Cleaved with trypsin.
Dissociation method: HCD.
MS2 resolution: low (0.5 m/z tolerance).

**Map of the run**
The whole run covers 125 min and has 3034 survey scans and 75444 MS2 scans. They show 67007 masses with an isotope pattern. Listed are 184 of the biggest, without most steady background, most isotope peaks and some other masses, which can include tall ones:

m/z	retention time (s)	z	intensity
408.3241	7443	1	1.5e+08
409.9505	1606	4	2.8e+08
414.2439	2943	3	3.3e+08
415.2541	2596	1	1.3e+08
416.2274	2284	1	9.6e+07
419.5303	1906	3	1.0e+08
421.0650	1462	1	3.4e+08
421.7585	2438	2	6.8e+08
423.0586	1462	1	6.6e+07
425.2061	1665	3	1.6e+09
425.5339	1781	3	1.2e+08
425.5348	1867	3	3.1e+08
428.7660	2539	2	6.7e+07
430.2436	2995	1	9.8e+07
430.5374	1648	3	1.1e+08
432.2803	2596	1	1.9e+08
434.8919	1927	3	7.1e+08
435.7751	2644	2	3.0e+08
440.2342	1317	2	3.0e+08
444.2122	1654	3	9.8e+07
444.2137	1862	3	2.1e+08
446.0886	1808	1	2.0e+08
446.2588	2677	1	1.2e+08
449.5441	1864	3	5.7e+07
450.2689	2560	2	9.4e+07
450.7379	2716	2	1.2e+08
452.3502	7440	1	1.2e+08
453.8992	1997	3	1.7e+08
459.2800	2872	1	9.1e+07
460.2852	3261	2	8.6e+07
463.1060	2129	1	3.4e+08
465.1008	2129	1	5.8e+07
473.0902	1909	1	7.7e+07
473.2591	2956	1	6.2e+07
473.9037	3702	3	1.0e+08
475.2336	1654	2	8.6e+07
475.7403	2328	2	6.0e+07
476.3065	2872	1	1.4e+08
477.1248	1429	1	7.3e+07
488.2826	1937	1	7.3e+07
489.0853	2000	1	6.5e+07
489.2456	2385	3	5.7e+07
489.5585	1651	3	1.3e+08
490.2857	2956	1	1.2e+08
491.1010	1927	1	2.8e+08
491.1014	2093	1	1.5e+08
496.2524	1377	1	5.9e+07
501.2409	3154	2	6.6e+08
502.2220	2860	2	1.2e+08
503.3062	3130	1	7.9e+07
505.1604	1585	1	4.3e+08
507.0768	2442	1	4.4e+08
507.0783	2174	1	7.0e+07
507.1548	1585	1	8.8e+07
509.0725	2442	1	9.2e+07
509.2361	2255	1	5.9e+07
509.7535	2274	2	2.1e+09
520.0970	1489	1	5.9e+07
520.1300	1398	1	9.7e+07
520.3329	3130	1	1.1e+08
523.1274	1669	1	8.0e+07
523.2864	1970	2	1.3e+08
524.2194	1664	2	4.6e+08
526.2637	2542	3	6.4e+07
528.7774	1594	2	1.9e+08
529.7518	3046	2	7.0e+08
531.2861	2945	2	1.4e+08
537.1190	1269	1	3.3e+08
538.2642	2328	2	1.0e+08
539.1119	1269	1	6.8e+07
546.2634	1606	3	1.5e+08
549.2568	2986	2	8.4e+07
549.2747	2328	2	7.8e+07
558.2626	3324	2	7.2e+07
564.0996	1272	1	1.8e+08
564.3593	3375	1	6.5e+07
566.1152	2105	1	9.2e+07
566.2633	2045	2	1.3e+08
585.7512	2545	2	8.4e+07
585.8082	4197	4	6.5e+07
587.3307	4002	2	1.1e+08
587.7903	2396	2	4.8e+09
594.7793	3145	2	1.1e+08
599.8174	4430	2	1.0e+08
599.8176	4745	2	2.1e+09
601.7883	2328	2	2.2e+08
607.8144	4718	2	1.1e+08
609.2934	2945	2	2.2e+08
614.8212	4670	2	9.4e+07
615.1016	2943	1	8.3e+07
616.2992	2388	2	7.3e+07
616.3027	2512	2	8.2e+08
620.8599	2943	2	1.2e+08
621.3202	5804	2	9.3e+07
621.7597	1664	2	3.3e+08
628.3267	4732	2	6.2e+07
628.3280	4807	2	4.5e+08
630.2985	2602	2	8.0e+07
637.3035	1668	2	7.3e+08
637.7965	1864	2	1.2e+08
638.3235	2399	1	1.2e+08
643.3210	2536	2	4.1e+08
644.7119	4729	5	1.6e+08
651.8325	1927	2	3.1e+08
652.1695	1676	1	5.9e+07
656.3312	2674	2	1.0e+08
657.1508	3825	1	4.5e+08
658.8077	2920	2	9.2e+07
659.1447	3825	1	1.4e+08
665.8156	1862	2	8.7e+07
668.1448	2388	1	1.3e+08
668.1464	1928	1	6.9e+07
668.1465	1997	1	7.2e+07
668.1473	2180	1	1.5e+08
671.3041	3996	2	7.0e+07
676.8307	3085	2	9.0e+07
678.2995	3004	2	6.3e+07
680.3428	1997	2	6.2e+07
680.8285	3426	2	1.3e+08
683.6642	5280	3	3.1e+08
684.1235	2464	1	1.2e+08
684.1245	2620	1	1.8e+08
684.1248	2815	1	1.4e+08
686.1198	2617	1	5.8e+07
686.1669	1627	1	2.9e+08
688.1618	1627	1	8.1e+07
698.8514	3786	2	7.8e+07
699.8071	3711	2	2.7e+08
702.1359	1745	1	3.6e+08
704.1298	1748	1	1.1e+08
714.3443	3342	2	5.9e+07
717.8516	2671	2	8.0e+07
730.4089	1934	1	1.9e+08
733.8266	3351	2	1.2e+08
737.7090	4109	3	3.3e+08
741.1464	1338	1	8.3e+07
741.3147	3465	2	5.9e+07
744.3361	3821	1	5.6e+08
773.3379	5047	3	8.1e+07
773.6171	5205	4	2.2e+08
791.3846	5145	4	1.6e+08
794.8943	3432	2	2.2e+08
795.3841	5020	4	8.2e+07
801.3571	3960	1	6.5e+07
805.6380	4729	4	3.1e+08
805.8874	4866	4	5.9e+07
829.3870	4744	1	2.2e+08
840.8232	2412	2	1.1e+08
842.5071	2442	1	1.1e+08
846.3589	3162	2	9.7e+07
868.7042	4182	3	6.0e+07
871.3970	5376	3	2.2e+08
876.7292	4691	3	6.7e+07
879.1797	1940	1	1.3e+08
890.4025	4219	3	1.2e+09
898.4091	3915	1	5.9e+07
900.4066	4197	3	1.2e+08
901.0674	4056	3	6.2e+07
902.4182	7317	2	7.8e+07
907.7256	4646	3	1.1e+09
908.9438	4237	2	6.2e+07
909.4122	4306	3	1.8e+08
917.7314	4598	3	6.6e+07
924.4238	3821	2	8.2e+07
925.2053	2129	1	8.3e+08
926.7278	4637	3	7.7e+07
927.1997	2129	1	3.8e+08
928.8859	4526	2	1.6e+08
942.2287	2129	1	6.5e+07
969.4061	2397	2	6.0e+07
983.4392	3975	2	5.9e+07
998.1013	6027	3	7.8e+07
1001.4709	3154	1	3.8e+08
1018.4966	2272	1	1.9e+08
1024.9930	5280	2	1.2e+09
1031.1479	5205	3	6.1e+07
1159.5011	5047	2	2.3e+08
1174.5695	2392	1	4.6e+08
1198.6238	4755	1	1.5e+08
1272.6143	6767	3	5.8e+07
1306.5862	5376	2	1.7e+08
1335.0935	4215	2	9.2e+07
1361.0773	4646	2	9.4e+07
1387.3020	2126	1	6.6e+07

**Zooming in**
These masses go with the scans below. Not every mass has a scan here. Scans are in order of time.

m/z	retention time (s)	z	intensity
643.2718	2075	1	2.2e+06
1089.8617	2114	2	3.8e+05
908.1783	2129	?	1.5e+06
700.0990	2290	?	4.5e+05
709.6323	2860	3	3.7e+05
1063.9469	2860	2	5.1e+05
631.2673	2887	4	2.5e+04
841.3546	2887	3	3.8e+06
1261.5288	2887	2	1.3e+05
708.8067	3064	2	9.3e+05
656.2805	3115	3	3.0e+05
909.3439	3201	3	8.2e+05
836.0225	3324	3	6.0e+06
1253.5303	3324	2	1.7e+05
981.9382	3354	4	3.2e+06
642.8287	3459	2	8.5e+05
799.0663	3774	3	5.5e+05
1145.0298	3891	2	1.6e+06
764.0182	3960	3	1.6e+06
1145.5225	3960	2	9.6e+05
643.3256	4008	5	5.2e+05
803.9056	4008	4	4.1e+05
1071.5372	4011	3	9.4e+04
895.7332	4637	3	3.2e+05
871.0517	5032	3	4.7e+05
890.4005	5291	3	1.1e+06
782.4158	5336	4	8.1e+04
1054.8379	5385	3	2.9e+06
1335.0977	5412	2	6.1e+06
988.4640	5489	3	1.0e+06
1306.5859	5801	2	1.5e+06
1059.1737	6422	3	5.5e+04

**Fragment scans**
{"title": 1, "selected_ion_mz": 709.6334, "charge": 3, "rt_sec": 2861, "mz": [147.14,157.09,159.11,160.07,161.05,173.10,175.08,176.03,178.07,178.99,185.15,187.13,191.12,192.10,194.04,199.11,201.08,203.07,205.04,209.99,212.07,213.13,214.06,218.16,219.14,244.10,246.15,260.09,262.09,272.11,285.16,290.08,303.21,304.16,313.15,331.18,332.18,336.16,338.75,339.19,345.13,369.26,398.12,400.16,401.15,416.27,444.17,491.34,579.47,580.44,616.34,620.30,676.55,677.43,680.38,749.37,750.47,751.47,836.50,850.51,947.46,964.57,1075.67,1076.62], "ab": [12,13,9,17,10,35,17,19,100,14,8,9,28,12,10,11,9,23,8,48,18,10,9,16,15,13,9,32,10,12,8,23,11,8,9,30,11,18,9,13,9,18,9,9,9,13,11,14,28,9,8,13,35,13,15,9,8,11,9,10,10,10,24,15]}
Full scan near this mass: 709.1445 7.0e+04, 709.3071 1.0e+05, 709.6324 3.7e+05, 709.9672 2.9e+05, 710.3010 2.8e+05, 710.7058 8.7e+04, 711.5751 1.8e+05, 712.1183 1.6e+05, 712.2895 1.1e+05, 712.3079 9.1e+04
Leading candidate: SDGAIEC(cam)ETAENTEEC(cam)IAK, probability 99%
Marked peaks:
147.14  y1
218.16  y2
491.34  y4
246.15  y4++
620.30  y5
749.37  y6
850.51  y7
964.57  y8
203.07  b2
260.09  b3
444.17  b5
947.46  y8-NH3
175.08  a2
416.27  a5
313.15  b4-H2O or y3-H2O
331.18  b4 or y3

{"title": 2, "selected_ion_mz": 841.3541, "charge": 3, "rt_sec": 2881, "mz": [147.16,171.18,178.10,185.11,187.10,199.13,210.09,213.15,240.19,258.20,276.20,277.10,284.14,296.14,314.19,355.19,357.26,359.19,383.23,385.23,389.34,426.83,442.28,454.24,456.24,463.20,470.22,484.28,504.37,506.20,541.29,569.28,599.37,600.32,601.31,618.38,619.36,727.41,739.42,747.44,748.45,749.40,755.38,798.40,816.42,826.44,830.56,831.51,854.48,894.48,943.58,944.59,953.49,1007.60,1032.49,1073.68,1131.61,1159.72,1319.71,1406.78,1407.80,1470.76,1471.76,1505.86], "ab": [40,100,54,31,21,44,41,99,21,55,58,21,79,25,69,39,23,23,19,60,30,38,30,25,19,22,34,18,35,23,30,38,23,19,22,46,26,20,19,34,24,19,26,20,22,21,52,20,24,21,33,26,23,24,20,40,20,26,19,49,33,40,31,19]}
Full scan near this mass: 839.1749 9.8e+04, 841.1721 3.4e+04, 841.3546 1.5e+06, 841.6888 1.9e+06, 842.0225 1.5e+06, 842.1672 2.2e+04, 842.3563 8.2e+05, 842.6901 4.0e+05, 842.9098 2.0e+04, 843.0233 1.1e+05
Leading candidate: TPDAVDGC(cam)HVSC(cam)SELM(ox)ENDIEK, probability 99%
Marked peaks:
147.16  y1
276.20  y2
389.34  y3
504.37  y4
618.38  y5
747.44  y6
894.48  y7
1007.60  y8
1470.76  y12
199.13  b2
314.19  b3
385.23  b4
484.28  b5
599.37  b6
816.42  b8
601.31  y5-NH3
296.14  b3-H2O
798.40  b8-H2O
171.18  a2
357.26  a4
1471.76  y12 isotope

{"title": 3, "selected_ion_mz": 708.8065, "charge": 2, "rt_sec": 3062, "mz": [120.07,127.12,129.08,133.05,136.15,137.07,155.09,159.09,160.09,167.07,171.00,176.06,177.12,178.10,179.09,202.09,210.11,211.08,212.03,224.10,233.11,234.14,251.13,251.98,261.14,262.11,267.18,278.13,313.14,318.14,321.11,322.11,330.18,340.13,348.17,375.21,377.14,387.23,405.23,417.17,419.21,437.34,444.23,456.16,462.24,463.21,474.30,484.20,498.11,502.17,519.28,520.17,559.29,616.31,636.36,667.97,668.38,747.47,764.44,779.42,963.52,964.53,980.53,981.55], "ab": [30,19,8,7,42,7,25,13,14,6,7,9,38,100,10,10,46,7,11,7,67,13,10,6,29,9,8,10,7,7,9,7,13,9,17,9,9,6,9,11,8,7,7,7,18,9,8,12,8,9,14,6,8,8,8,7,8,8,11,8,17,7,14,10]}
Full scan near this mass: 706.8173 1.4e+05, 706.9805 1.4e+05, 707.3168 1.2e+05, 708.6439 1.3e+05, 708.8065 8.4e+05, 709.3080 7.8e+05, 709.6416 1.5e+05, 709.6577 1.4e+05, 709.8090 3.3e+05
Leading candidate: GPYSNPYSNPYSA, probability 99%
Marked peaks:
177.12  y2
340.13  y3
437.34  y4
155.09  b2
318.14  b3
405.23  b4
519.28  b5
616.31  b6
779.42  b7
980.53  b9
159.09  y2-H2O
419.21  y4-H2O
387.23  b4-H2O
502.17  b5-NH3
963.52  b9-NH3
127.12  a2
377.14  a4
136.15  imm. Y
520.17  b5 isotope
964.53  b9-NH3 isotope
981.55  b9 isotope

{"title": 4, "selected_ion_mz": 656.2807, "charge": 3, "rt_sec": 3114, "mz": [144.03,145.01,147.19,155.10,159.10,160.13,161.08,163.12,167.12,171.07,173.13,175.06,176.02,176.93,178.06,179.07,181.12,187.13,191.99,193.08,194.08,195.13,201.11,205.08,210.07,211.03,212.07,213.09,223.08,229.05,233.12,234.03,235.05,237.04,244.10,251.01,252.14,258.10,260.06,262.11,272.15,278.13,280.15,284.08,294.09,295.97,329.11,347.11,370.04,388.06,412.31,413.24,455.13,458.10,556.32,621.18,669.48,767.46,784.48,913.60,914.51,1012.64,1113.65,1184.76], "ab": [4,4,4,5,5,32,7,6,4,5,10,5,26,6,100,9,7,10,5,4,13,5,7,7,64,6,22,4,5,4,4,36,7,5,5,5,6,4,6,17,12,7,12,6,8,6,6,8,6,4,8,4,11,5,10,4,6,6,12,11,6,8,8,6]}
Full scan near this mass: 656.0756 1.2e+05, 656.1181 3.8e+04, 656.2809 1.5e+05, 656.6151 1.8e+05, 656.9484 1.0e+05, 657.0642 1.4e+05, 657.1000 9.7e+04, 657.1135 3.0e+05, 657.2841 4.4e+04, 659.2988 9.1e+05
Leading candidate: EC(cam)GEC(cam)FATVEDLGSHQK, probability 90%
Marked peaks:
147.19  y1
412.31  y3
556.32  y5
669.48  y6
784.48  y7
913.60  y8
1012.64  y9
1113.65  y10
1184.76  y11
347.11  b3
767.46  y7-NH3
272.15  b2-H2O
329.11  b3-H2O
262.11  a2
914.51  y8 isotope

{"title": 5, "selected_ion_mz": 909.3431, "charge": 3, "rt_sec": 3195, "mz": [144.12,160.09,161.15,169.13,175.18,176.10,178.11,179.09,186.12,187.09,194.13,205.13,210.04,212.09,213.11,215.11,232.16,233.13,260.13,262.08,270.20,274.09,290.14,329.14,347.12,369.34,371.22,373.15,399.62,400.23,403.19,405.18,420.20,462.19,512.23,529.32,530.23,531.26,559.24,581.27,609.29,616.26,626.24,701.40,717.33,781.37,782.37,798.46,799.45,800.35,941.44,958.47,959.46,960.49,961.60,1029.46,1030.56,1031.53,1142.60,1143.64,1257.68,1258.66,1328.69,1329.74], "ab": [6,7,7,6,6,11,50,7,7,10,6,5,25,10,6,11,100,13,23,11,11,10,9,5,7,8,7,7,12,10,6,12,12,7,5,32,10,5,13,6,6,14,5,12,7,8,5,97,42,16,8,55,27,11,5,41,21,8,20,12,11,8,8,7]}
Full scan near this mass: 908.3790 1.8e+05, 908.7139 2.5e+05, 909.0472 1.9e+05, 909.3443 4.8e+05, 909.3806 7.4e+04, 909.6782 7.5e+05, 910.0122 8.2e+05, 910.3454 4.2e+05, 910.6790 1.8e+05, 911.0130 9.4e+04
Leading candidate: C(cam)VC(cam)EDGFTGPDC(cam)ADLAC(cam)PGDC(cam)HGR, probability 99%
Marked peaks:
175.18  y1
369.34  y3
529.32  y4
701.40  y6
798.46  y7
958.47  y8
1029.46  y9
1142.60  y10
1257.68  y11
1328.69  y12
260.13  b2
420.20  b3
215.11  y2-NH3
512.23  y4-NH3
626.24  y5-H2O
781.37  y7-NH3
232.16  y2 or a2
530.23  y4 isotope
782.37  y7-NH3 isotope
799.45  y7 isotope
959.46  y8 isotope
1030.56  y9 isotope
1143.64  y10 isotope
1258.66  y11 isotope
1329.74  y12 isotope

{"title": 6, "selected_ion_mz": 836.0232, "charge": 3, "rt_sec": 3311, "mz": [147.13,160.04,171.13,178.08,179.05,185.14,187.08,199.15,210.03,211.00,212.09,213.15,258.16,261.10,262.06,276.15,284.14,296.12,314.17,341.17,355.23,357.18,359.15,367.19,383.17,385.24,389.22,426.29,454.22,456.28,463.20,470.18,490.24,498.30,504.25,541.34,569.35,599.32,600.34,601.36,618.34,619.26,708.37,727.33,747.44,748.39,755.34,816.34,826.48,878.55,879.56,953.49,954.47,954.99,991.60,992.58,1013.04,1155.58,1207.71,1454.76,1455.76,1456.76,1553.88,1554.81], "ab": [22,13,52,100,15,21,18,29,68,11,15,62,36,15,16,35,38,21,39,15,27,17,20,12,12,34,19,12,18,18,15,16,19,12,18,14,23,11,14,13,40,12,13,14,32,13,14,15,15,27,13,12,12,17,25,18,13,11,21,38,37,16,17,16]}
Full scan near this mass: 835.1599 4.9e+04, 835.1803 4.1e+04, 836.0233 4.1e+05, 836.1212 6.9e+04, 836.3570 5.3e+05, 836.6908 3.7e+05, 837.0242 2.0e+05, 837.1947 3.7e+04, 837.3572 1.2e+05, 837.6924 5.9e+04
Compared with scan 2, the neutral mass is about 15.99 Da lighter. Recurring here: that scan's b6, b8, y1, y2, y3, y4, y5 and y6. Moved by the same mass: scan 2's y7 to 878.55, y8 to 991.60, y12 to 1454.76.
Leading candidate: TPDAVDGC(cam)HVSC(cam)SELMENDIEK, probability 99%
Marked peaks:
147.13  y1
276.15  y2
389.22  y3
504.25  y4
618.34  y5
747.44  y6
878.55  y7
991.60  y8
1207.71  y10
1454.76  y12
1553.88  y13
954.47  y16++
708.37  y18+++
199.15  b2
314.17  b3
385.24  b4
599.32  b6
816.34  b8
953.49  b9
258.16  y2-H2O
600.34  y5-H2O
296.12  b3-H2O
367.19  b4-H2O
171.13  a2
456.28  a5
619.26  y5 isotope
748.39  y6 isotope
879.56  y7 isotope
992.58  y8 isotope
1455.76  y12 isotope
1554.81  y13 isotope

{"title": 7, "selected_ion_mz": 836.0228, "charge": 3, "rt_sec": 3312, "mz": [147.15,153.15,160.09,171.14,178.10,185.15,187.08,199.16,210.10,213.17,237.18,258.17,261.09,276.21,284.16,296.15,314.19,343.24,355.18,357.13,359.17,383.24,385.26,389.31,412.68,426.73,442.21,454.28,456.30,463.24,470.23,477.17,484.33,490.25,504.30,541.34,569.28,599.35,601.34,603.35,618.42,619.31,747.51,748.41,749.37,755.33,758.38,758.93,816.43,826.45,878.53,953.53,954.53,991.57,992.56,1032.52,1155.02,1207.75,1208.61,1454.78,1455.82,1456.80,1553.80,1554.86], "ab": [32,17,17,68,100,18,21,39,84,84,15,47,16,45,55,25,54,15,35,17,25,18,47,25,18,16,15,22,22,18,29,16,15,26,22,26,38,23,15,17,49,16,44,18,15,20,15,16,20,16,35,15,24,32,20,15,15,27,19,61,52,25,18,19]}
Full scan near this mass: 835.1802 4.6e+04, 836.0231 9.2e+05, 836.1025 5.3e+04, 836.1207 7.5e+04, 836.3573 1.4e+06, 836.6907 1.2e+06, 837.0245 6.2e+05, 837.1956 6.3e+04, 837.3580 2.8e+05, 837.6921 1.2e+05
Same precursor as scan 6 and at about the same time. Shared peaks include scan 6's y5, y6, y7, y8, y10, y12, y13 and y16++.
Leading candidate: TPDAVDGC(cam)HVSC(cam)SELMENDIEK, probability 99%
Marked peaks:
147.15  y1
276.21  y2
389.31  y3
504.30  y4
618.42  y5
747.51  y6
878.53  y7
991.57  y8
1207.75  y10
1454.78  y12
1553.80  y13
954.53  y16++
199.16  b2
314.19  b3
385.26  b4
484.33  b5
599.35  b6
816.43  b8
953.53  b9
758.38  b14++
601.34  y5-NH3
296.15  b3-H2O
171.14  a2
456.30  a5
619.31  y5 isotope
748.41  y6 isotope
992.56  y8 isotope
1208.61  y10 isotope
1455.82  y12 isotope
1554.86  y13 isotope

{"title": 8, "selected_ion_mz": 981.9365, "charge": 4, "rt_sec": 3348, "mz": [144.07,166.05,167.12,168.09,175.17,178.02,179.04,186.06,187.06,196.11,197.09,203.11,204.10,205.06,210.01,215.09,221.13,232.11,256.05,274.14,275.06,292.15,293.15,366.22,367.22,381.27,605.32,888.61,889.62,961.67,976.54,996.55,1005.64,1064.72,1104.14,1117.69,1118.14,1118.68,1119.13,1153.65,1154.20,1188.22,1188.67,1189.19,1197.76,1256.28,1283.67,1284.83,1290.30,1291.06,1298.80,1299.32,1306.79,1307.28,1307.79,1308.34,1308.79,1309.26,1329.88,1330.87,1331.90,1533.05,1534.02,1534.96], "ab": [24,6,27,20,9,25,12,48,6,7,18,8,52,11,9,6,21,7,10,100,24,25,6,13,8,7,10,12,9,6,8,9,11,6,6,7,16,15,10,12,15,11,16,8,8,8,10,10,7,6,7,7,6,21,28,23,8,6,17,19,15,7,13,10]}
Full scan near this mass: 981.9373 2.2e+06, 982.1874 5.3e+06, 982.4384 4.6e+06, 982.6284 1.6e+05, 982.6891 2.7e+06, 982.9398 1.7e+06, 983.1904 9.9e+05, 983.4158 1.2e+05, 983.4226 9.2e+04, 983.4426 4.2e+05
Leading candidate: no reliable match

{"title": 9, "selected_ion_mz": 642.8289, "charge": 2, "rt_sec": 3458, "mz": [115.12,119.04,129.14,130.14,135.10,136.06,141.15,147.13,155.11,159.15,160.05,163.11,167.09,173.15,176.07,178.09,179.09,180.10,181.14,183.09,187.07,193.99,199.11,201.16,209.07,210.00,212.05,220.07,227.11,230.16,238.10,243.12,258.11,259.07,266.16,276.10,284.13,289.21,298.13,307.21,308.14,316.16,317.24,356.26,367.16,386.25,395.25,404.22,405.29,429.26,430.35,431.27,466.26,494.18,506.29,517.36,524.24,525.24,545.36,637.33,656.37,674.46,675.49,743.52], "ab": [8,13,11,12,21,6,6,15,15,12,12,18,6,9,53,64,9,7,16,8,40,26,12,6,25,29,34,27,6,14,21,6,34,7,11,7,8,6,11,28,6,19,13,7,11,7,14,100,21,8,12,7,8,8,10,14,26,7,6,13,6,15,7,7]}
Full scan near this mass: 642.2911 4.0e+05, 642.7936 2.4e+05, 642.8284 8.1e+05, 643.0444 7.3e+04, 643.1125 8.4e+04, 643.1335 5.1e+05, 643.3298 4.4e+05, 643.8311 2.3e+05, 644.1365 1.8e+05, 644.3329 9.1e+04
Leading candidate: EPGEELLIPC(cam)K, probability 99%
Marked peaks:
147.13  y1
307.21  y2
404.22  y3
517.36  y4
743.52  y6
227.11  b2
284.13  b3
129.14  y1-H2O
130.14  y1-NH3
289.21  y2-H2O
386.25  y3-H2O
209.07  b2-H2O
266.16  b3-H2O
395.25  b4-H2O
524.24  b5-H2O
637.33  b6-H2O
199.11  a2
405.29  y3 isotope
525.24  b5-H2O isotope

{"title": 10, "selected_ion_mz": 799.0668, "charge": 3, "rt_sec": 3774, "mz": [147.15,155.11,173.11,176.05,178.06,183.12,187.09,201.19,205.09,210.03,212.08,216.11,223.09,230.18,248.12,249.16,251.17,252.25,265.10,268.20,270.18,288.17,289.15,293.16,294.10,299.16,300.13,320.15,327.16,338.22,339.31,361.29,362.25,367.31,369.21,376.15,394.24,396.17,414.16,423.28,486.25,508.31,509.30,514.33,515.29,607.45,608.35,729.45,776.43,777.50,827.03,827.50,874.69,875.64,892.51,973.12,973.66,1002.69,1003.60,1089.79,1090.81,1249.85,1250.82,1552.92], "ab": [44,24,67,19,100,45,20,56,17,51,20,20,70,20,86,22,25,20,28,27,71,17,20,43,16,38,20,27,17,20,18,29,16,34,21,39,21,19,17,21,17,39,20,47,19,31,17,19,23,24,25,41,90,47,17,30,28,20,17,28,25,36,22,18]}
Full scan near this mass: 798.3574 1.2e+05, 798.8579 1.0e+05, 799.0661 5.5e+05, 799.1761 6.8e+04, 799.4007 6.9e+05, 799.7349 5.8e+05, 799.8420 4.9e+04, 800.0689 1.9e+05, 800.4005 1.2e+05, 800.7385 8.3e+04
Leading candidate: ISSYYETSSQC(cam)SKPGIVFITK, probability 99%
Marked peaks:
147.15  y1
248.12  y2
361.29  y3
508.31  y4
607.45  y5
777.50  y7
874.69  y8
1002.69  y9
1089.79  y10
1249.85  y11
776.43  y14++
827.03  y15++
973.12  y17++
201.19  b2
288.17  b3
230.18  y2-H2O
183.12  b2-H2O
270.18  b3-H2O
173.11  a2
875.64  y8 isotope
1090.81  y10 isotope
1250.82  y11 isotope

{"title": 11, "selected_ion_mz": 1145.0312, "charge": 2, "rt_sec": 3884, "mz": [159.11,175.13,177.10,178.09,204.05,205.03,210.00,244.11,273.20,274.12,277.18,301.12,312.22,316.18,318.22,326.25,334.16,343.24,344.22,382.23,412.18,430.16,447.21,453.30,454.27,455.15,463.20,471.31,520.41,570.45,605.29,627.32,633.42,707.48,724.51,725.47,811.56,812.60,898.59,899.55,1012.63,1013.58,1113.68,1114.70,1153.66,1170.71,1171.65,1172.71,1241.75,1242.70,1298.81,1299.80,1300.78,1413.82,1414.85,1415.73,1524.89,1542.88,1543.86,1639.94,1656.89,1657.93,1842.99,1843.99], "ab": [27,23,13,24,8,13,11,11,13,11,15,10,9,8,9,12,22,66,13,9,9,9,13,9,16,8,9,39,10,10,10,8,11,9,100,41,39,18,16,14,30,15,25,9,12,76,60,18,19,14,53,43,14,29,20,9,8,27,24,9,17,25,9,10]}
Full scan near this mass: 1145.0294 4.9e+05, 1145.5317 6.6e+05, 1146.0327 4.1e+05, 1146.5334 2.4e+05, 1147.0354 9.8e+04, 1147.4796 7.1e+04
Leading candidate: IGFEWNEDGAGTNSSPGVQPAR, probability 99%
Marked peaks:
175.13  y1
343.24  y3
471.31  y4
570.45  y5
627.32  y6
724.51  y7
811.56  y8
898.59  y9
1012.63  y10
1113.68  y11
1170.71  y12
1241.75  y13
1298.81  y14
1413.82  y15
1542.88  y16
1656.89  y17
1842.99  y18
318.22  b3
447.21  b4
633.42  b5
326.25  y3-NH3
453.30  y4-H2O
454.27  y4-NH3
1153.66  y12-NH3
1524.89  y16-H2O
1639.94  y17-NH3
707.48  y7-NH3 or y15++
159.11  imm. W
725.47  y7 isotope
812.60  y8 isotope
1013.58  y10 isotope
1114.70  y11 isotope
1171.65  y12 isotope
1242.70  y13 isotope
1299.80  y14 isotope
1414.85  y15 isotope
1543.86  y16 isotope
1843.99  y18 isotope

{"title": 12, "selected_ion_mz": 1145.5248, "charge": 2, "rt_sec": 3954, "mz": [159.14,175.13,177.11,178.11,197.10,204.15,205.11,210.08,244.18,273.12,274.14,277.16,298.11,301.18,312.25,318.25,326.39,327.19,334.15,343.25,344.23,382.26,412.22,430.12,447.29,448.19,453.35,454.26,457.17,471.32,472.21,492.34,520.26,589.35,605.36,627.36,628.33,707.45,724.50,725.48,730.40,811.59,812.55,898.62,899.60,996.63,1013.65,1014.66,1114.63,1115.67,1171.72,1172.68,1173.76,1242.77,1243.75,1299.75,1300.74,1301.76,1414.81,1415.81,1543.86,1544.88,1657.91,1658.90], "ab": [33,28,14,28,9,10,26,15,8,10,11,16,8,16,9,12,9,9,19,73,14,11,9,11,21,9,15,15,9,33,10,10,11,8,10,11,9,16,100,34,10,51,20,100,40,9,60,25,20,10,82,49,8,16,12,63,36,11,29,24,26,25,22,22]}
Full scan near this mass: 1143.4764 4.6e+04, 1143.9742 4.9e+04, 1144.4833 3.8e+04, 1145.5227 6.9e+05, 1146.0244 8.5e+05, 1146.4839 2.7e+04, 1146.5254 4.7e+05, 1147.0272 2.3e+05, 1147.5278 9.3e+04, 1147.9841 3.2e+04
Against scan 11, this peptide measures about 0.99 Da heavier. Shared peaks include that scan's b4, y1, y3, y4, y6, y7, y8 and y9.
Leading candidate: IGFEWNEDGAGTN(deam)SSPGVQPAR, probability 95%
Marked peaks:
175.13  y1
343.25  y3
471.32  y4
627.36  y6
724.50  y7
811.59  y8
898.62  y9
1013.65  y10
1114.63  y11
1171.72  y12
1242.77  y13
1299.75  y14
1414.81  y15
1543.86  y16
1657.91  y17
318.25  b3
447.29  b4
326.39  y3-NH3
453.35  y4-H2O
996.63  y10-NH3
730.40  b6-NH3
605.36  a5
159.14  imm. W
448.19  b4 isotope
472.21  y4 isotope
725.48  y7 isotope
812.55  y8 isotope
899.60  y9 isotope
1014.66  y10 isotope
1115.67  y11 isotope
1172.68  y12 isotope
1243.75  y13 isotope
1300.74  y14 isotope
1415.81  y15 isotope
1544.88  y16 isotope
1658.90  y17 isotope

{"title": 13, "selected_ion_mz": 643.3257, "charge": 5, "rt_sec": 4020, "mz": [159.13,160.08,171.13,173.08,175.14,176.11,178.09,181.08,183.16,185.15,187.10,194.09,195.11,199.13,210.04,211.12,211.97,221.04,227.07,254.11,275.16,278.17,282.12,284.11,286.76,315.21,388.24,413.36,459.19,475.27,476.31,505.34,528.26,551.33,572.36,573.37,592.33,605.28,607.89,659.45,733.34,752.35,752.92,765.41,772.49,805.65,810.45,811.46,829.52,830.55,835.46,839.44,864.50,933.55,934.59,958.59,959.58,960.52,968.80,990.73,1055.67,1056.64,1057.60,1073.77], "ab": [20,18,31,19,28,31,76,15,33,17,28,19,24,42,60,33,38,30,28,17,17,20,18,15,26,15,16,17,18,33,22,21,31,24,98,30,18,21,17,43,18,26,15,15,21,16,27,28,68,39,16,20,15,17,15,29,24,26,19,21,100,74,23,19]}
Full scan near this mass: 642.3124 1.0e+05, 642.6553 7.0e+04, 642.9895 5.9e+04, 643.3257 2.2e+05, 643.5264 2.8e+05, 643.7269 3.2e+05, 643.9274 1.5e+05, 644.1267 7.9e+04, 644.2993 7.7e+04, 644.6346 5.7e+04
Leading candidate: LPTTLELGHC(cam)IIHAENDDKPEGLSPSVNR, probability 90%
Marked peaks:
175.14  y1
388.24  y3
475.27  y4
572.36  y5
286.76  y5++
659.45  y6
772.49  y7
829.52  y8
958.59  y9
1055.67  y10
528.26  y10++
592.33  y11++
864.50  y16++
413.36  b4
811.46  y8-H2O
183.16  a2
573.37  y5 isotope
830.55  y8 isotope
1056.64  y10 isotope

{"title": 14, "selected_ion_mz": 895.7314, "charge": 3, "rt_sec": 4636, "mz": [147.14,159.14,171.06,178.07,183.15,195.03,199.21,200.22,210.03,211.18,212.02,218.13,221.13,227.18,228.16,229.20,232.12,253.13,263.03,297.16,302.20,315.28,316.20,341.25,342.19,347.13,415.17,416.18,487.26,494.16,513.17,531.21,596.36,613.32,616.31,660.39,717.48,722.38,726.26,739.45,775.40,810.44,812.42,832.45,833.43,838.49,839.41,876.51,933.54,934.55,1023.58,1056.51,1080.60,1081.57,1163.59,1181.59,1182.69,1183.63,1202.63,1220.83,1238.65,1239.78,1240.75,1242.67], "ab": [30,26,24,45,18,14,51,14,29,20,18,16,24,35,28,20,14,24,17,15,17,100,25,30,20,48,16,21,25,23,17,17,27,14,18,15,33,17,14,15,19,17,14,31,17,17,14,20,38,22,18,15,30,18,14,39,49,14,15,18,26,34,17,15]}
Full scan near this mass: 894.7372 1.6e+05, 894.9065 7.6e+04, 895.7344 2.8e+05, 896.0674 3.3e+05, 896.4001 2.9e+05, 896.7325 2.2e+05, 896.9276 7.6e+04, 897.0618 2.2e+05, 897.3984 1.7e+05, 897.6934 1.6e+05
Leading candidate: LLNNWDVC(cam)ADM(ox)VGTFTDTED(cam)PAK, probability 70%
Marked peaks:
147.14  y1
218.13  y2
315.28  y3
487.26  y4
616.31  y5
717.48  y6
832.45  y7
933.54  y8
1080.60  y9
1181.59  y10
1238.65  y11
227.18  b2
341.25  b3
1163.59  y10-H2O
660.39  y12-H2O++
739.45  b6-NH3
838.49  b7-NH3
199.21  a2
159.14  imm. W
833.43  y7 isotope
934.55  y8 isotope
1081.57  y9 isotope

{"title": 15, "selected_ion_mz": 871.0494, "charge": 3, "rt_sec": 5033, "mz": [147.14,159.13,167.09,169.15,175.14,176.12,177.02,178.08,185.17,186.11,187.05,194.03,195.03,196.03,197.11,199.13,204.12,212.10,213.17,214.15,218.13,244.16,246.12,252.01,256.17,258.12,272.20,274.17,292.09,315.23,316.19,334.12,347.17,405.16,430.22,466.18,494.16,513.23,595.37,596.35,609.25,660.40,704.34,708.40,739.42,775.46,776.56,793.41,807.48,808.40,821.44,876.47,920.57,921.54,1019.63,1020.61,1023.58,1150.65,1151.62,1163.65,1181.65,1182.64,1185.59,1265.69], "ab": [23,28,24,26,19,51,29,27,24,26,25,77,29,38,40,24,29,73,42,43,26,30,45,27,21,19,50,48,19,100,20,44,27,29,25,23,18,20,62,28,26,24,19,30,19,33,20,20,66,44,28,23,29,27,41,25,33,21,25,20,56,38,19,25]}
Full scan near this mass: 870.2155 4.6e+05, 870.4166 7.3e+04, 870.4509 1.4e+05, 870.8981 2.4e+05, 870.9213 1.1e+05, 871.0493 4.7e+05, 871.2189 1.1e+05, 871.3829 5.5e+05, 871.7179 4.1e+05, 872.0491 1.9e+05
Leading candidate: LLN(-nh3)NWDVC(cam)ADM(ox)VGTFTDTEDPAK, probability 35%; or LLNN(-nh3)WDVC(cam)ADM(ox)VGTFTDTEDPAK, probability 35%
Localization is not certain.
Marked peaks, assuming the first:
147.14  y1
218.13  y2
315.23  y3
430.22  y4
660.40  y6
775.46  y7
876.47  y8
1023.58  y9
1181.65  y11
807.48  y15++
739.42  b6
821.44  b7-NH3
199.13  a2
159.13  imm. W
776.56  y7 isotope
1182.64  y11 isotope

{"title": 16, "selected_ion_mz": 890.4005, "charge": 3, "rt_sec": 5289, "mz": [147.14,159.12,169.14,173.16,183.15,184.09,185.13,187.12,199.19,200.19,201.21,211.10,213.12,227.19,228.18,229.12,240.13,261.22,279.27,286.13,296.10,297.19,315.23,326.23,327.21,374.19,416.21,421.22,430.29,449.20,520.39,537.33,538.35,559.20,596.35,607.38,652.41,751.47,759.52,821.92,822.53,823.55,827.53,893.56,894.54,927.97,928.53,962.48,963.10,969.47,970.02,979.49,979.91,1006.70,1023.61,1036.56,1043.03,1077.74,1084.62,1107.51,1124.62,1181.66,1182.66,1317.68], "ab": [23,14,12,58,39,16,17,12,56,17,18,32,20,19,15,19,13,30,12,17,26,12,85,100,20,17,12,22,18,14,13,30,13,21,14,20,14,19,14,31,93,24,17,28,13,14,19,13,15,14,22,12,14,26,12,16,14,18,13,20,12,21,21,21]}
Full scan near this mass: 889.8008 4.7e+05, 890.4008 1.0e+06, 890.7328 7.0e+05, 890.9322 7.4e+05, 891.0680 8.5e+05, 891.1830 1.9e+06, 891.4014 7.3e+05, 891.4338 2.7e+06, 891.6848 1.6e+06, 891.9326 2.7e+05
Leading candidate: LLNNWD(cam)VC(cam)ADMVGTFTDTEDPAK, probability 15%; or LLNNWDVC(cam)ADM(cam)VGTFTDTEDPAK, probability 10%; or LLNNWDVC(cam)AD(cam)MVGTFTDTEDPAK, probability 5%; or (cam)-LLNNWDVC(cam)ADMVGTFTDTEDPAK, probability 5%
Localization is not certain.
Marked peaks, assuming the first:
147.14  y1
315.23  y3
430.29  y4
559.20  y5
1023.61  y9
1124.62  y10
1181.66  y11
227.19  b2
201.21  y2-NH3
1107.51  y10-NH3
199.19  a2
159.12  imm. W

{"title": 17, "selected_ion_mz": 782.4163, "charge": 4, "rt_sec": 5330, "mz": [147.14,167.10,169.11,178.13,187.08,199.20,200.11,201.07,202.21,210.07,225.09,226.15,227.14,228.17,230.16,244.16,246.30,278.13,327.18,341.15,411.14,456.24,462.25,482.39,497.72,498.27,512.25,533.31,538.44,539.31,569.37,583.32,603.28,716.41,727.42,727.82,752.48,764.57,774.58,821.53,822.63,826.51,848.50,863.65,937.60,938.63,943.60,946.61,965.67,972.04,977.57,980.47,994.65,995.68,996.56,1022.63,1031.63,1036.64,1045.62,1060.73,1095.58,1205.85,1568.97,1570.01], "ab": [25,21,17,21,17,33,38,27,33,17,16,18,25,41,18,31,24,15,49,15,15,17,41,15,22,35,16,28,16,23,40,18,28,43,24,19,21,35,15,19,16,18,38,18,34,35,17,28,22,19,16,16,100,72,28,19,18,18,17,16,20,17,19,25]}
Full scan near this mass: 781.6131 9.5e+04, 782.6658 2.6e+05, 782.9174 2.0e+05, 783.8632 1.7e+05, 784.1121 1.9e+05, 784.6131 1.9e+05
Leading candidate: LLSHSLLVTLAC(cam)HLPNDFTPAVH(cam)ASLDK, probability 75%
Marked peaks:
147.14  y1
462.25  y4
533.31  y5
727.42  y6
826.51  y7
994.65  y9
498.27  y9++
1095.58  y10
938.63  y25+++
227.14  b2
226.15  b4++
538.44  b5
764.57  b7
863.65  b8
539.31  b10++
244.16  y2-H2O
977.57  y9-NH3
946.61  b9-H2O
199.20  a2
995.68  y9 isotope

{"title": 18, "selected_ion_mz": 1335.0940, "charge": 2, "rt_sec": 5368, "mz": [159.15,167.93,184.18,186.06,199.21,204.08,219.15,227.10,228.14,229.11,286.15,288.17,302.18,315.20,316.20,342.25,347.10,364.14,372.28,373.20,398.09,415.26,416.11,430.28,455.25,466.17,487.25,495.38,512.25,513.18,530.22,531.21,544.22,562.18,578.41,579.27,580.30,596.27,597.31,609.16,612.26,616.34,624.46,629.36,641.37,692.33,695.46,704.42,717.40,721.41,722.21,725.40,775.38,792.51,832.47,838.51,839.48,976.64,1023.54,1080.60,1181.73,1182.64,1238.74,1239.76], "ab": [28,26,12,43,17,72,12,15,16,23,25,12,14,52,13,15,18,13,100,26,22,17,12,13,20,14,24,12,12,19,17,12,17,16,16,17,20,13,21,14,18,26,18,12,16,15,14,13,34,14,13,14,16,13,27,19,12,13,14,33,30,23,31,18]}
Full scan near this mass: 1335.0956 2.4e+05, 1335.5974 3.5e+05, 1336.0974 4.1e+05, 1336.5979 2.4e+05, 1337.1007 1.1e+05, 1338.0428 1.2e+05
Leading candidate: LLNNWDVC(cam)ADMVGTFTDTE(cam)DPAK, probability 35%; or LLNNWDVC(cam)ADMVGTFTDTED(cam)PAK, probability 30%; or LLNNWDVC(cam)ADMVGTFTDTEDPAK(cam), probability 10%
Localization is not certain.
Marked peaks, assuming the first:
315.20  y3
430.28  y4
616.34  y5
717.40  y6
832.47  y7
1080.60  y9
1181.73  y10
1238.74  y11
792.51  y14++
227.10  b2
455.25  b4
641.37  b5
624.46  b5-NH3
838.51  b7-NH3
199.21  a2
159.15  imm. W
839.48  b7-NH3 isotope
1182.64  y10 isotope
1239.76  y11 isotope

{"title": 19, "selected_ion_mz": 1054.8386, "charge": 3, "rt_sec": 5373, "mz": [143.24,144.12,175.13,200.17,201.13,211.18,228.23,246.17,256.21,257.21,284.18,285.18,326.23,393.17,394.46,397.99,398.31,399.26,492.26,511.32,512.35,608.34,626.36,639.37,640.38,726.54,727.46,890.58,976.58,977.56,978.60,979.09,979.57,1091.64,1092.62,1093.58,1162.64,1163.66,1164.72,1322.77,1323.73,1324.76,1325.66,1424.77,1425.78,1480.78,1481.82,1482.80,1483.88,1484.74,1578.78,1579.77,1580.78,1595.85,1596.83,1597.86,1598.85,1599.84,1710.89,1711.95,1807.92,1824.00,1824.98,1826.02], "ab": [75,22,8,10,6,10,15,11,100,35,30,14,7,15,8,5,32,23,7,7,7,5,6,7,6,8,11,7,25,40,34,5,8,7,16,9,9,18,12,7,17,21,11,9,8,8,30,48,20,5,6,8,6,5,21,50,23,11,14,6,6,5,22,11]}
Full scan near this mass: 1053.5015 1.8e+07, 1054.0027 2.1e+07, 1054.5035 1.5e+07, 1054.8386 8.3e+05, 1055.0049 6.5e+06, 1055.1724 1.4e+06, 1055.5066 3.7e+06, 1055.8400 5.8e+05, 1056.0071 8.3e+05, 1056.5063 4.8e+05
Leading candidate: MGPLGLDHMASSIERMGQTM(ox)ERIGSGVER via the M+1 peak, probability 30%; or MGPLGLDHMASSIERM(ox)GQTMERIGSGVER via the M+1 peak, probability 20%; or MGPLGLDHM(ox)ASSIERMGQTMERIGSGVER via the M+1 peak, probability 5%
Localization is not certain.
Marked peaks, assuming the first:
175.13  y1
200.17  b4++
1595.85  b15
1092.62  b11-H2O
1578.78  b15-NH3
1093.58  b11-H2O isotope

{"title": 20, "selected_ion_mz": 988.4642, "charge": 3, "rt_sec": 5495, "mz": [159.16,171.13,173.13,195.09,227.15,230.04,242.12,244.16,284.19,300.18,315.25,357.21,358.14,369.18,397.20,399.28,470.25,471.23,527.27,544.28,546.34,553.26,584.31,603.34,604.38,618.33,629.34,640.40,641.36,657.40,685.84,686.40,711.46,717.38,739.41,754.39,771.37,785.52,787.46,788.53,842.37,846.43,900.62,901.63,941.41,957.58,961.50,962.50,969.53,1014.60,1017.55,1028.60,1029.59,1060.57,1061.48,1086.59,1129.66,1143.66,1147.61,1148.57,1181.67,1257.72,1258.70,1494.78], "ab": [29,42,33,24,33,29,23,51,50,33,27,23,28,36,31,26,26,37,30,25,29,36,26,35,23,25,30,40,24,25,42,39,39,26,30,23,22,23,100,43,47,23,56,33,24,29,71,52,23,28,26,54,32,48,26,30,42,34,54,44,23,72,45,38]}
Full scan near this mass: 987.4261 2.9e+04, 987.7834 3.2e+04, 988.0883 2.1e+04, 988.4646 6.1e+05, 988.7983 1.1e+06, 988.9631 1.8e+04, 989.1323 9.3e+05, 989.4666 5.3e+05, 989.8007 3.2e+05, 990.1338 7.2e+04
Leading candidate: KDPEGLFLQDNIVAEFSVDENGHMSAT, probability 99%
Marked peaks:
546.34  y5
603.34  y6
717.38  y7
846.43  y8
961.50  y9
1060.57  y10
1147.61  y11
1494.78  y14
244.16  b2
171.13  b3++
470.25  b4
527.27  b5
640.40  b6
787.46  b7
900.62  b8
1028.60  b9
1143.66  b10
1257.72  b11
629.34  b11++
771.37  b14++
788.53  b7 isotope
901.63  b8 isotope
962.50  y9 isotope
1029.59  b9 isotope
1061.48  y10 isotope
1148.57  y11 isotope
1258.70  b11 isotope

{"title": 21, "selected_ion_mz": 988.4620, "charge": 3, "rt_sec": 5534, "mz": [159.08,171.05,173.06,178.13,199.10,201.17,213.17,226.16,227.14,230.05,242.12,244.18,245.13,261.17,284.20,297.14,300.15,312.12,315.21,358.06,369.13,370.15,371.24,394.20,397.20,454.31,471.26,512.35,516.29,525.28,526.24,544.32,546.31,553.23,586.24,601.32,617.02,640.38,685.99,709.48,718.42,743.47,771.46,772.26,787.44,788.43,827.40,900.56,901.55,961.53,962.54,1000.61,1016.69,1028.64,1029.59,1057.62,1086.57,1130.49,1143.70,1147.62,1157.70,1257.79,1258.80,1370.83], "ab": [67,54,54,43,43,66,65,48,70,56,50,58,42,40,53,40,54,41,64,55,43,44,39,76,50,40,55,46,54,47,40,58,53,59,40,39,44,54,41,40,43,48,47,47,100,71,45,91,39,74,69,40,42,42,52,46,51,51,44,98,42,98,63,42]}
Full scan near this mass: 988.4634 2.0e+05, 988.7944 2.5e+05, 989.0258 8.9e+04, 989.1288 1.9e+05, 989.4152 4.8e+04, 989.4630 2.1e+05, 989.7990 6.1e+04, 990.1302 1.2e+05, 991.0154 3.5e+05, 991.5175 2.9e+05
Same precursor as scan 20. Shared peaks include scan 20's b6, b7, b8, b9, b10, y5, y9 and y11.
Leading candidate: KDPEGLFLQDNIVAEFSVDENGHMSAT, probability 90%
Marked peaks:
546.31  y5
961.53  y9
1147.62  y11
244.18  b2
640.38  b6
787.44  b7
900.56  b8
1028.64  b9
1143.70  b10
1370.83  b12
685.99  b12++
901.55  b8 isotope

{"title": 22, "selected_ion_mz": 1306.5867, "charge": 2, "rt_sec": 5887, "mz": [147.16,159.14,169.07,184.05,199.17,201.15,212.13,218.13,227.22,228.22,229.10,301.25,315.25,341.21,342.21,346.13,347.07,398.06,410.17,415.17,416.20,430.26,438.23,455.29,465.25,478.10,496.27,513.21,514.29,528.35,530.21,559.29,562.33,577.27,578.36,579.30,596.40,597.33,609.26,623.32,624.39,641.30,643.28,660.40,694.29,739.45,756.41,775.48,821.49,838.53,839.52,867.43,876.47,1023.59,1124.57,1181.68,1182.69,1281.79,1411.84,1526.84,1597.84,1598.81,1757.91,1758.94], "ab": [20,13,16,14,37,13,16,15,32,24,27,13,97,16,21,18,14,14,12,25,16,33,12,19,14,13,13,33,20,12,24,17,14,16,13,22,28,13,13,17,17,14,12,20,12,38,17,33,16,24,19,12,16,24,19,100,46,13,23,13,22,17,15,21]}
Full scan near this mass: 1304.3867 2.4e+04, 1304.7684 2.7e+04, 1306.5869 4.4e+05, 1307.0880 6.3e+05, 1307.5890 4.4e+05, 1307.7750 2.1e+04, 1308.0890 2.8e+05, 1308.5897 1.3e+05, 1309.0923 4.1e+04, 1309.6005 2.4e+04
Leading candidate: LLNNWDVC(cam)ADMVGTFTDTEDPAK, probability 99%
Marked peaks:
147.16  y1
218.13  y2
315.25  y3
430.26  y4
559.29  y5
660.40  y6
775.48  y7
876.47  y8
1023.59  y9
1124.57  y10
1181.68  y11
1411.84  y13
1526.84  y14
1597.84  y15
1757.91  y16
227.22  b2
341.21  b3
455.29  b4
756.41  b6
201.15  y2-NH3
643.28  y6-NH3
438.23  b4-NH3
623.32  b5-H2O
739.45  b6-NH3
838.53  b7-NH3
199.17  a2
641.30  b5 or y12++
159.14  imm. W
1182.69  y11 isotope
1598.81  y15 isotope

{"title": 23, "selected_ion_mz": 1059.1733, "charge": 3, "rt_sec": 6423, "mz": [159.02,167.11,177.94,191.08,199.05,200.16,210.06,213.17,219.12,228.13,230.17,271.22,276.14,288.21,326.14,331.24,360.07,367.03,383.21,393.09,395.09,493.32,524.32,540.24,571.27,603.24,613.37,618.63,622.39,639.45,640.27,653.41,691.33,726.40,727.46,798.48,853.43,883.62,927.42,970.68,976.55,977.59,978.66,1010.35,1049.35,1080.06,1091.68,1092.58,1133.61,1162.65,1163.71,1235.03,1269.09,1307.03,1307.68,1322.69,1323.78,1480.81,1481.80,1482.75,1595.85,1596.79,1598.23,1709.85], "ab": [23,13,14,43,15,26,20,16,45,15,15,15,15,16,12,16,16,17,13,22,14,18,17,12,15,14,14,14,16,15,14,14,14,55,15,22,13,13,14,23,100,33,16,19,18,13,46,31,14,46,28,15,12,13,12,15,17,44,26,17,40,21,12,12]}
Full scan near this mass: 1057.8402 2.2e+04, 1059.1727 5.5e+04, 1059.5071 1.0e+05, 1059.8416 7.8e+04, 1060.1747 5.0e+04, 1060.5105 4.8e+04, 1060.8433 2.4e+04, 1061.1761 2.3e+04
Leading candidate: TGASASFNSTDPSPEEPPAPSHPHTSSLGRR via the M+1 peak, probability 50%
Marked peaks:
331.24  y2
1010.35  y9
976.55  y18++
159.02  b2
230.17  b3
622.39  b7
571.27  y5-NH3

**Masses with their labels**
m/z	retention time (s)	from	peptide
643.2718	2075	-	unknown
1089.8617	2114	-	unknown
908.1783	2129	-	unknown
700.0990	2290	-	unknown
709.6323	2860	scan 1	SDGAIEC(cam)ETAENTEEC(cam)IAK
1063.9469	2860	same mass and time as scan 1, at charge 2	SDGAIEC(cam)ETAENTEEC(cam)IAK
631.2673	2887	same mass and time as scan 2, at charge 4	TPDAVDGC(cam)HVSC(cam)SELM(ox)ENDIEK
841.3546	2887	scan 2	TPDAVDGC(cam)HVSC(cam)SELM(ox)ENDIEK
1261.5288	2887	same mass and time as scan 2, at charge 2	TPDAVDGC(cam)HVSC(cam)SELM(ox)ENDIEK
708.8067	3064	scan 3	GPYSNPYSNPYSA
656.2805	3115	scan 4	EC(cam)GEC(cam)FATVEDLGSHQK
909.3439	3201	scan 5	C(cam)VC(cam)EDGFTGPDC(cam)ADLAC(cam)PGDC(cam)HGR
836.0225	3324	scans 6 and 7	TPDAVDGC(cam)HVSC(cam)SELMENDIEK
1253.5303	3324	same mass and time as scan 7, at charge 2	TPDAVDGC(cam)HVSC(cam)SELMENDIEK
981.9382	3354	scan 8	unknown
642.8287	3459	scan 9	EPGEELLIPC(cam)K
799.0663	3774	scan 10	ISSYYETSSQC(cam)SKPGIVFITK
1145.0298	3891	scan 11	IGFEWNEDGAGTNSSPGVQPAR
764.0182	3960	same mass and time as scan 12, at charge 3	IGFEWNEDGAGTN(deam)SSPGVQPAR
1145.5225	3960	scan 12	IGFEWNEDGAGTN(deam)SSPGVQPAR
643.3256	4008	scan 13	LPTTLELGHC(cam)IIHAENDDKPEGLSPSVNR
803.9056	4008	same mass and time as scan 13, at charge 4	LPTTLELGHC(cam)IIHAENDDKPEGLSPSVNR
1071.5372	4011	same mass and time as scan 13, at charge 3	LPTTLELGHC(cam)IIHAENDDKPEGLSPSVNR
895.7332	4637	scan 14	LLNNWDVC(cam)ADM(ox)VGTFTDTED(cam)PAK (uncertain)
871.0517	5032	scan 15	LLN(-nh3)NWDVC(cam)ADM(ox)VGTFTDTEDPAK (only a guess)
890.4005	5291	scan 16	LLNNWD(cam)VC(cam)ADMVGTFTDTEDPAK (only a guess)
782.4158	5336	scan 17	LLSHSLLVTLAC(cam)HLPNDFTPAVH(cam)ASLDK (uncertain)
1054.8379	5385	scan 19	MGPLGLDHMASSIERMGQTM(ox)ERIGSGVER via the M+1 peak (only a guess)
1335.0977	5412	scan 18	LLNNWDVC(cam)ADMVGTFTDTE(cam)DPAK (only a guess)
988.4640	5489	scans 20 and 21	KDPEGLFLQDNIVAEFSVDENGHMSAT
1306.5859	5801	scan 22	LLNNWDVC(cam)ADMVGTFTDTEDPAK
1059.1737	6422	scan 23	TGASASFNSTDPSPEEPPAPSHPHTSSLGRR via the M+1 peak (uncertain)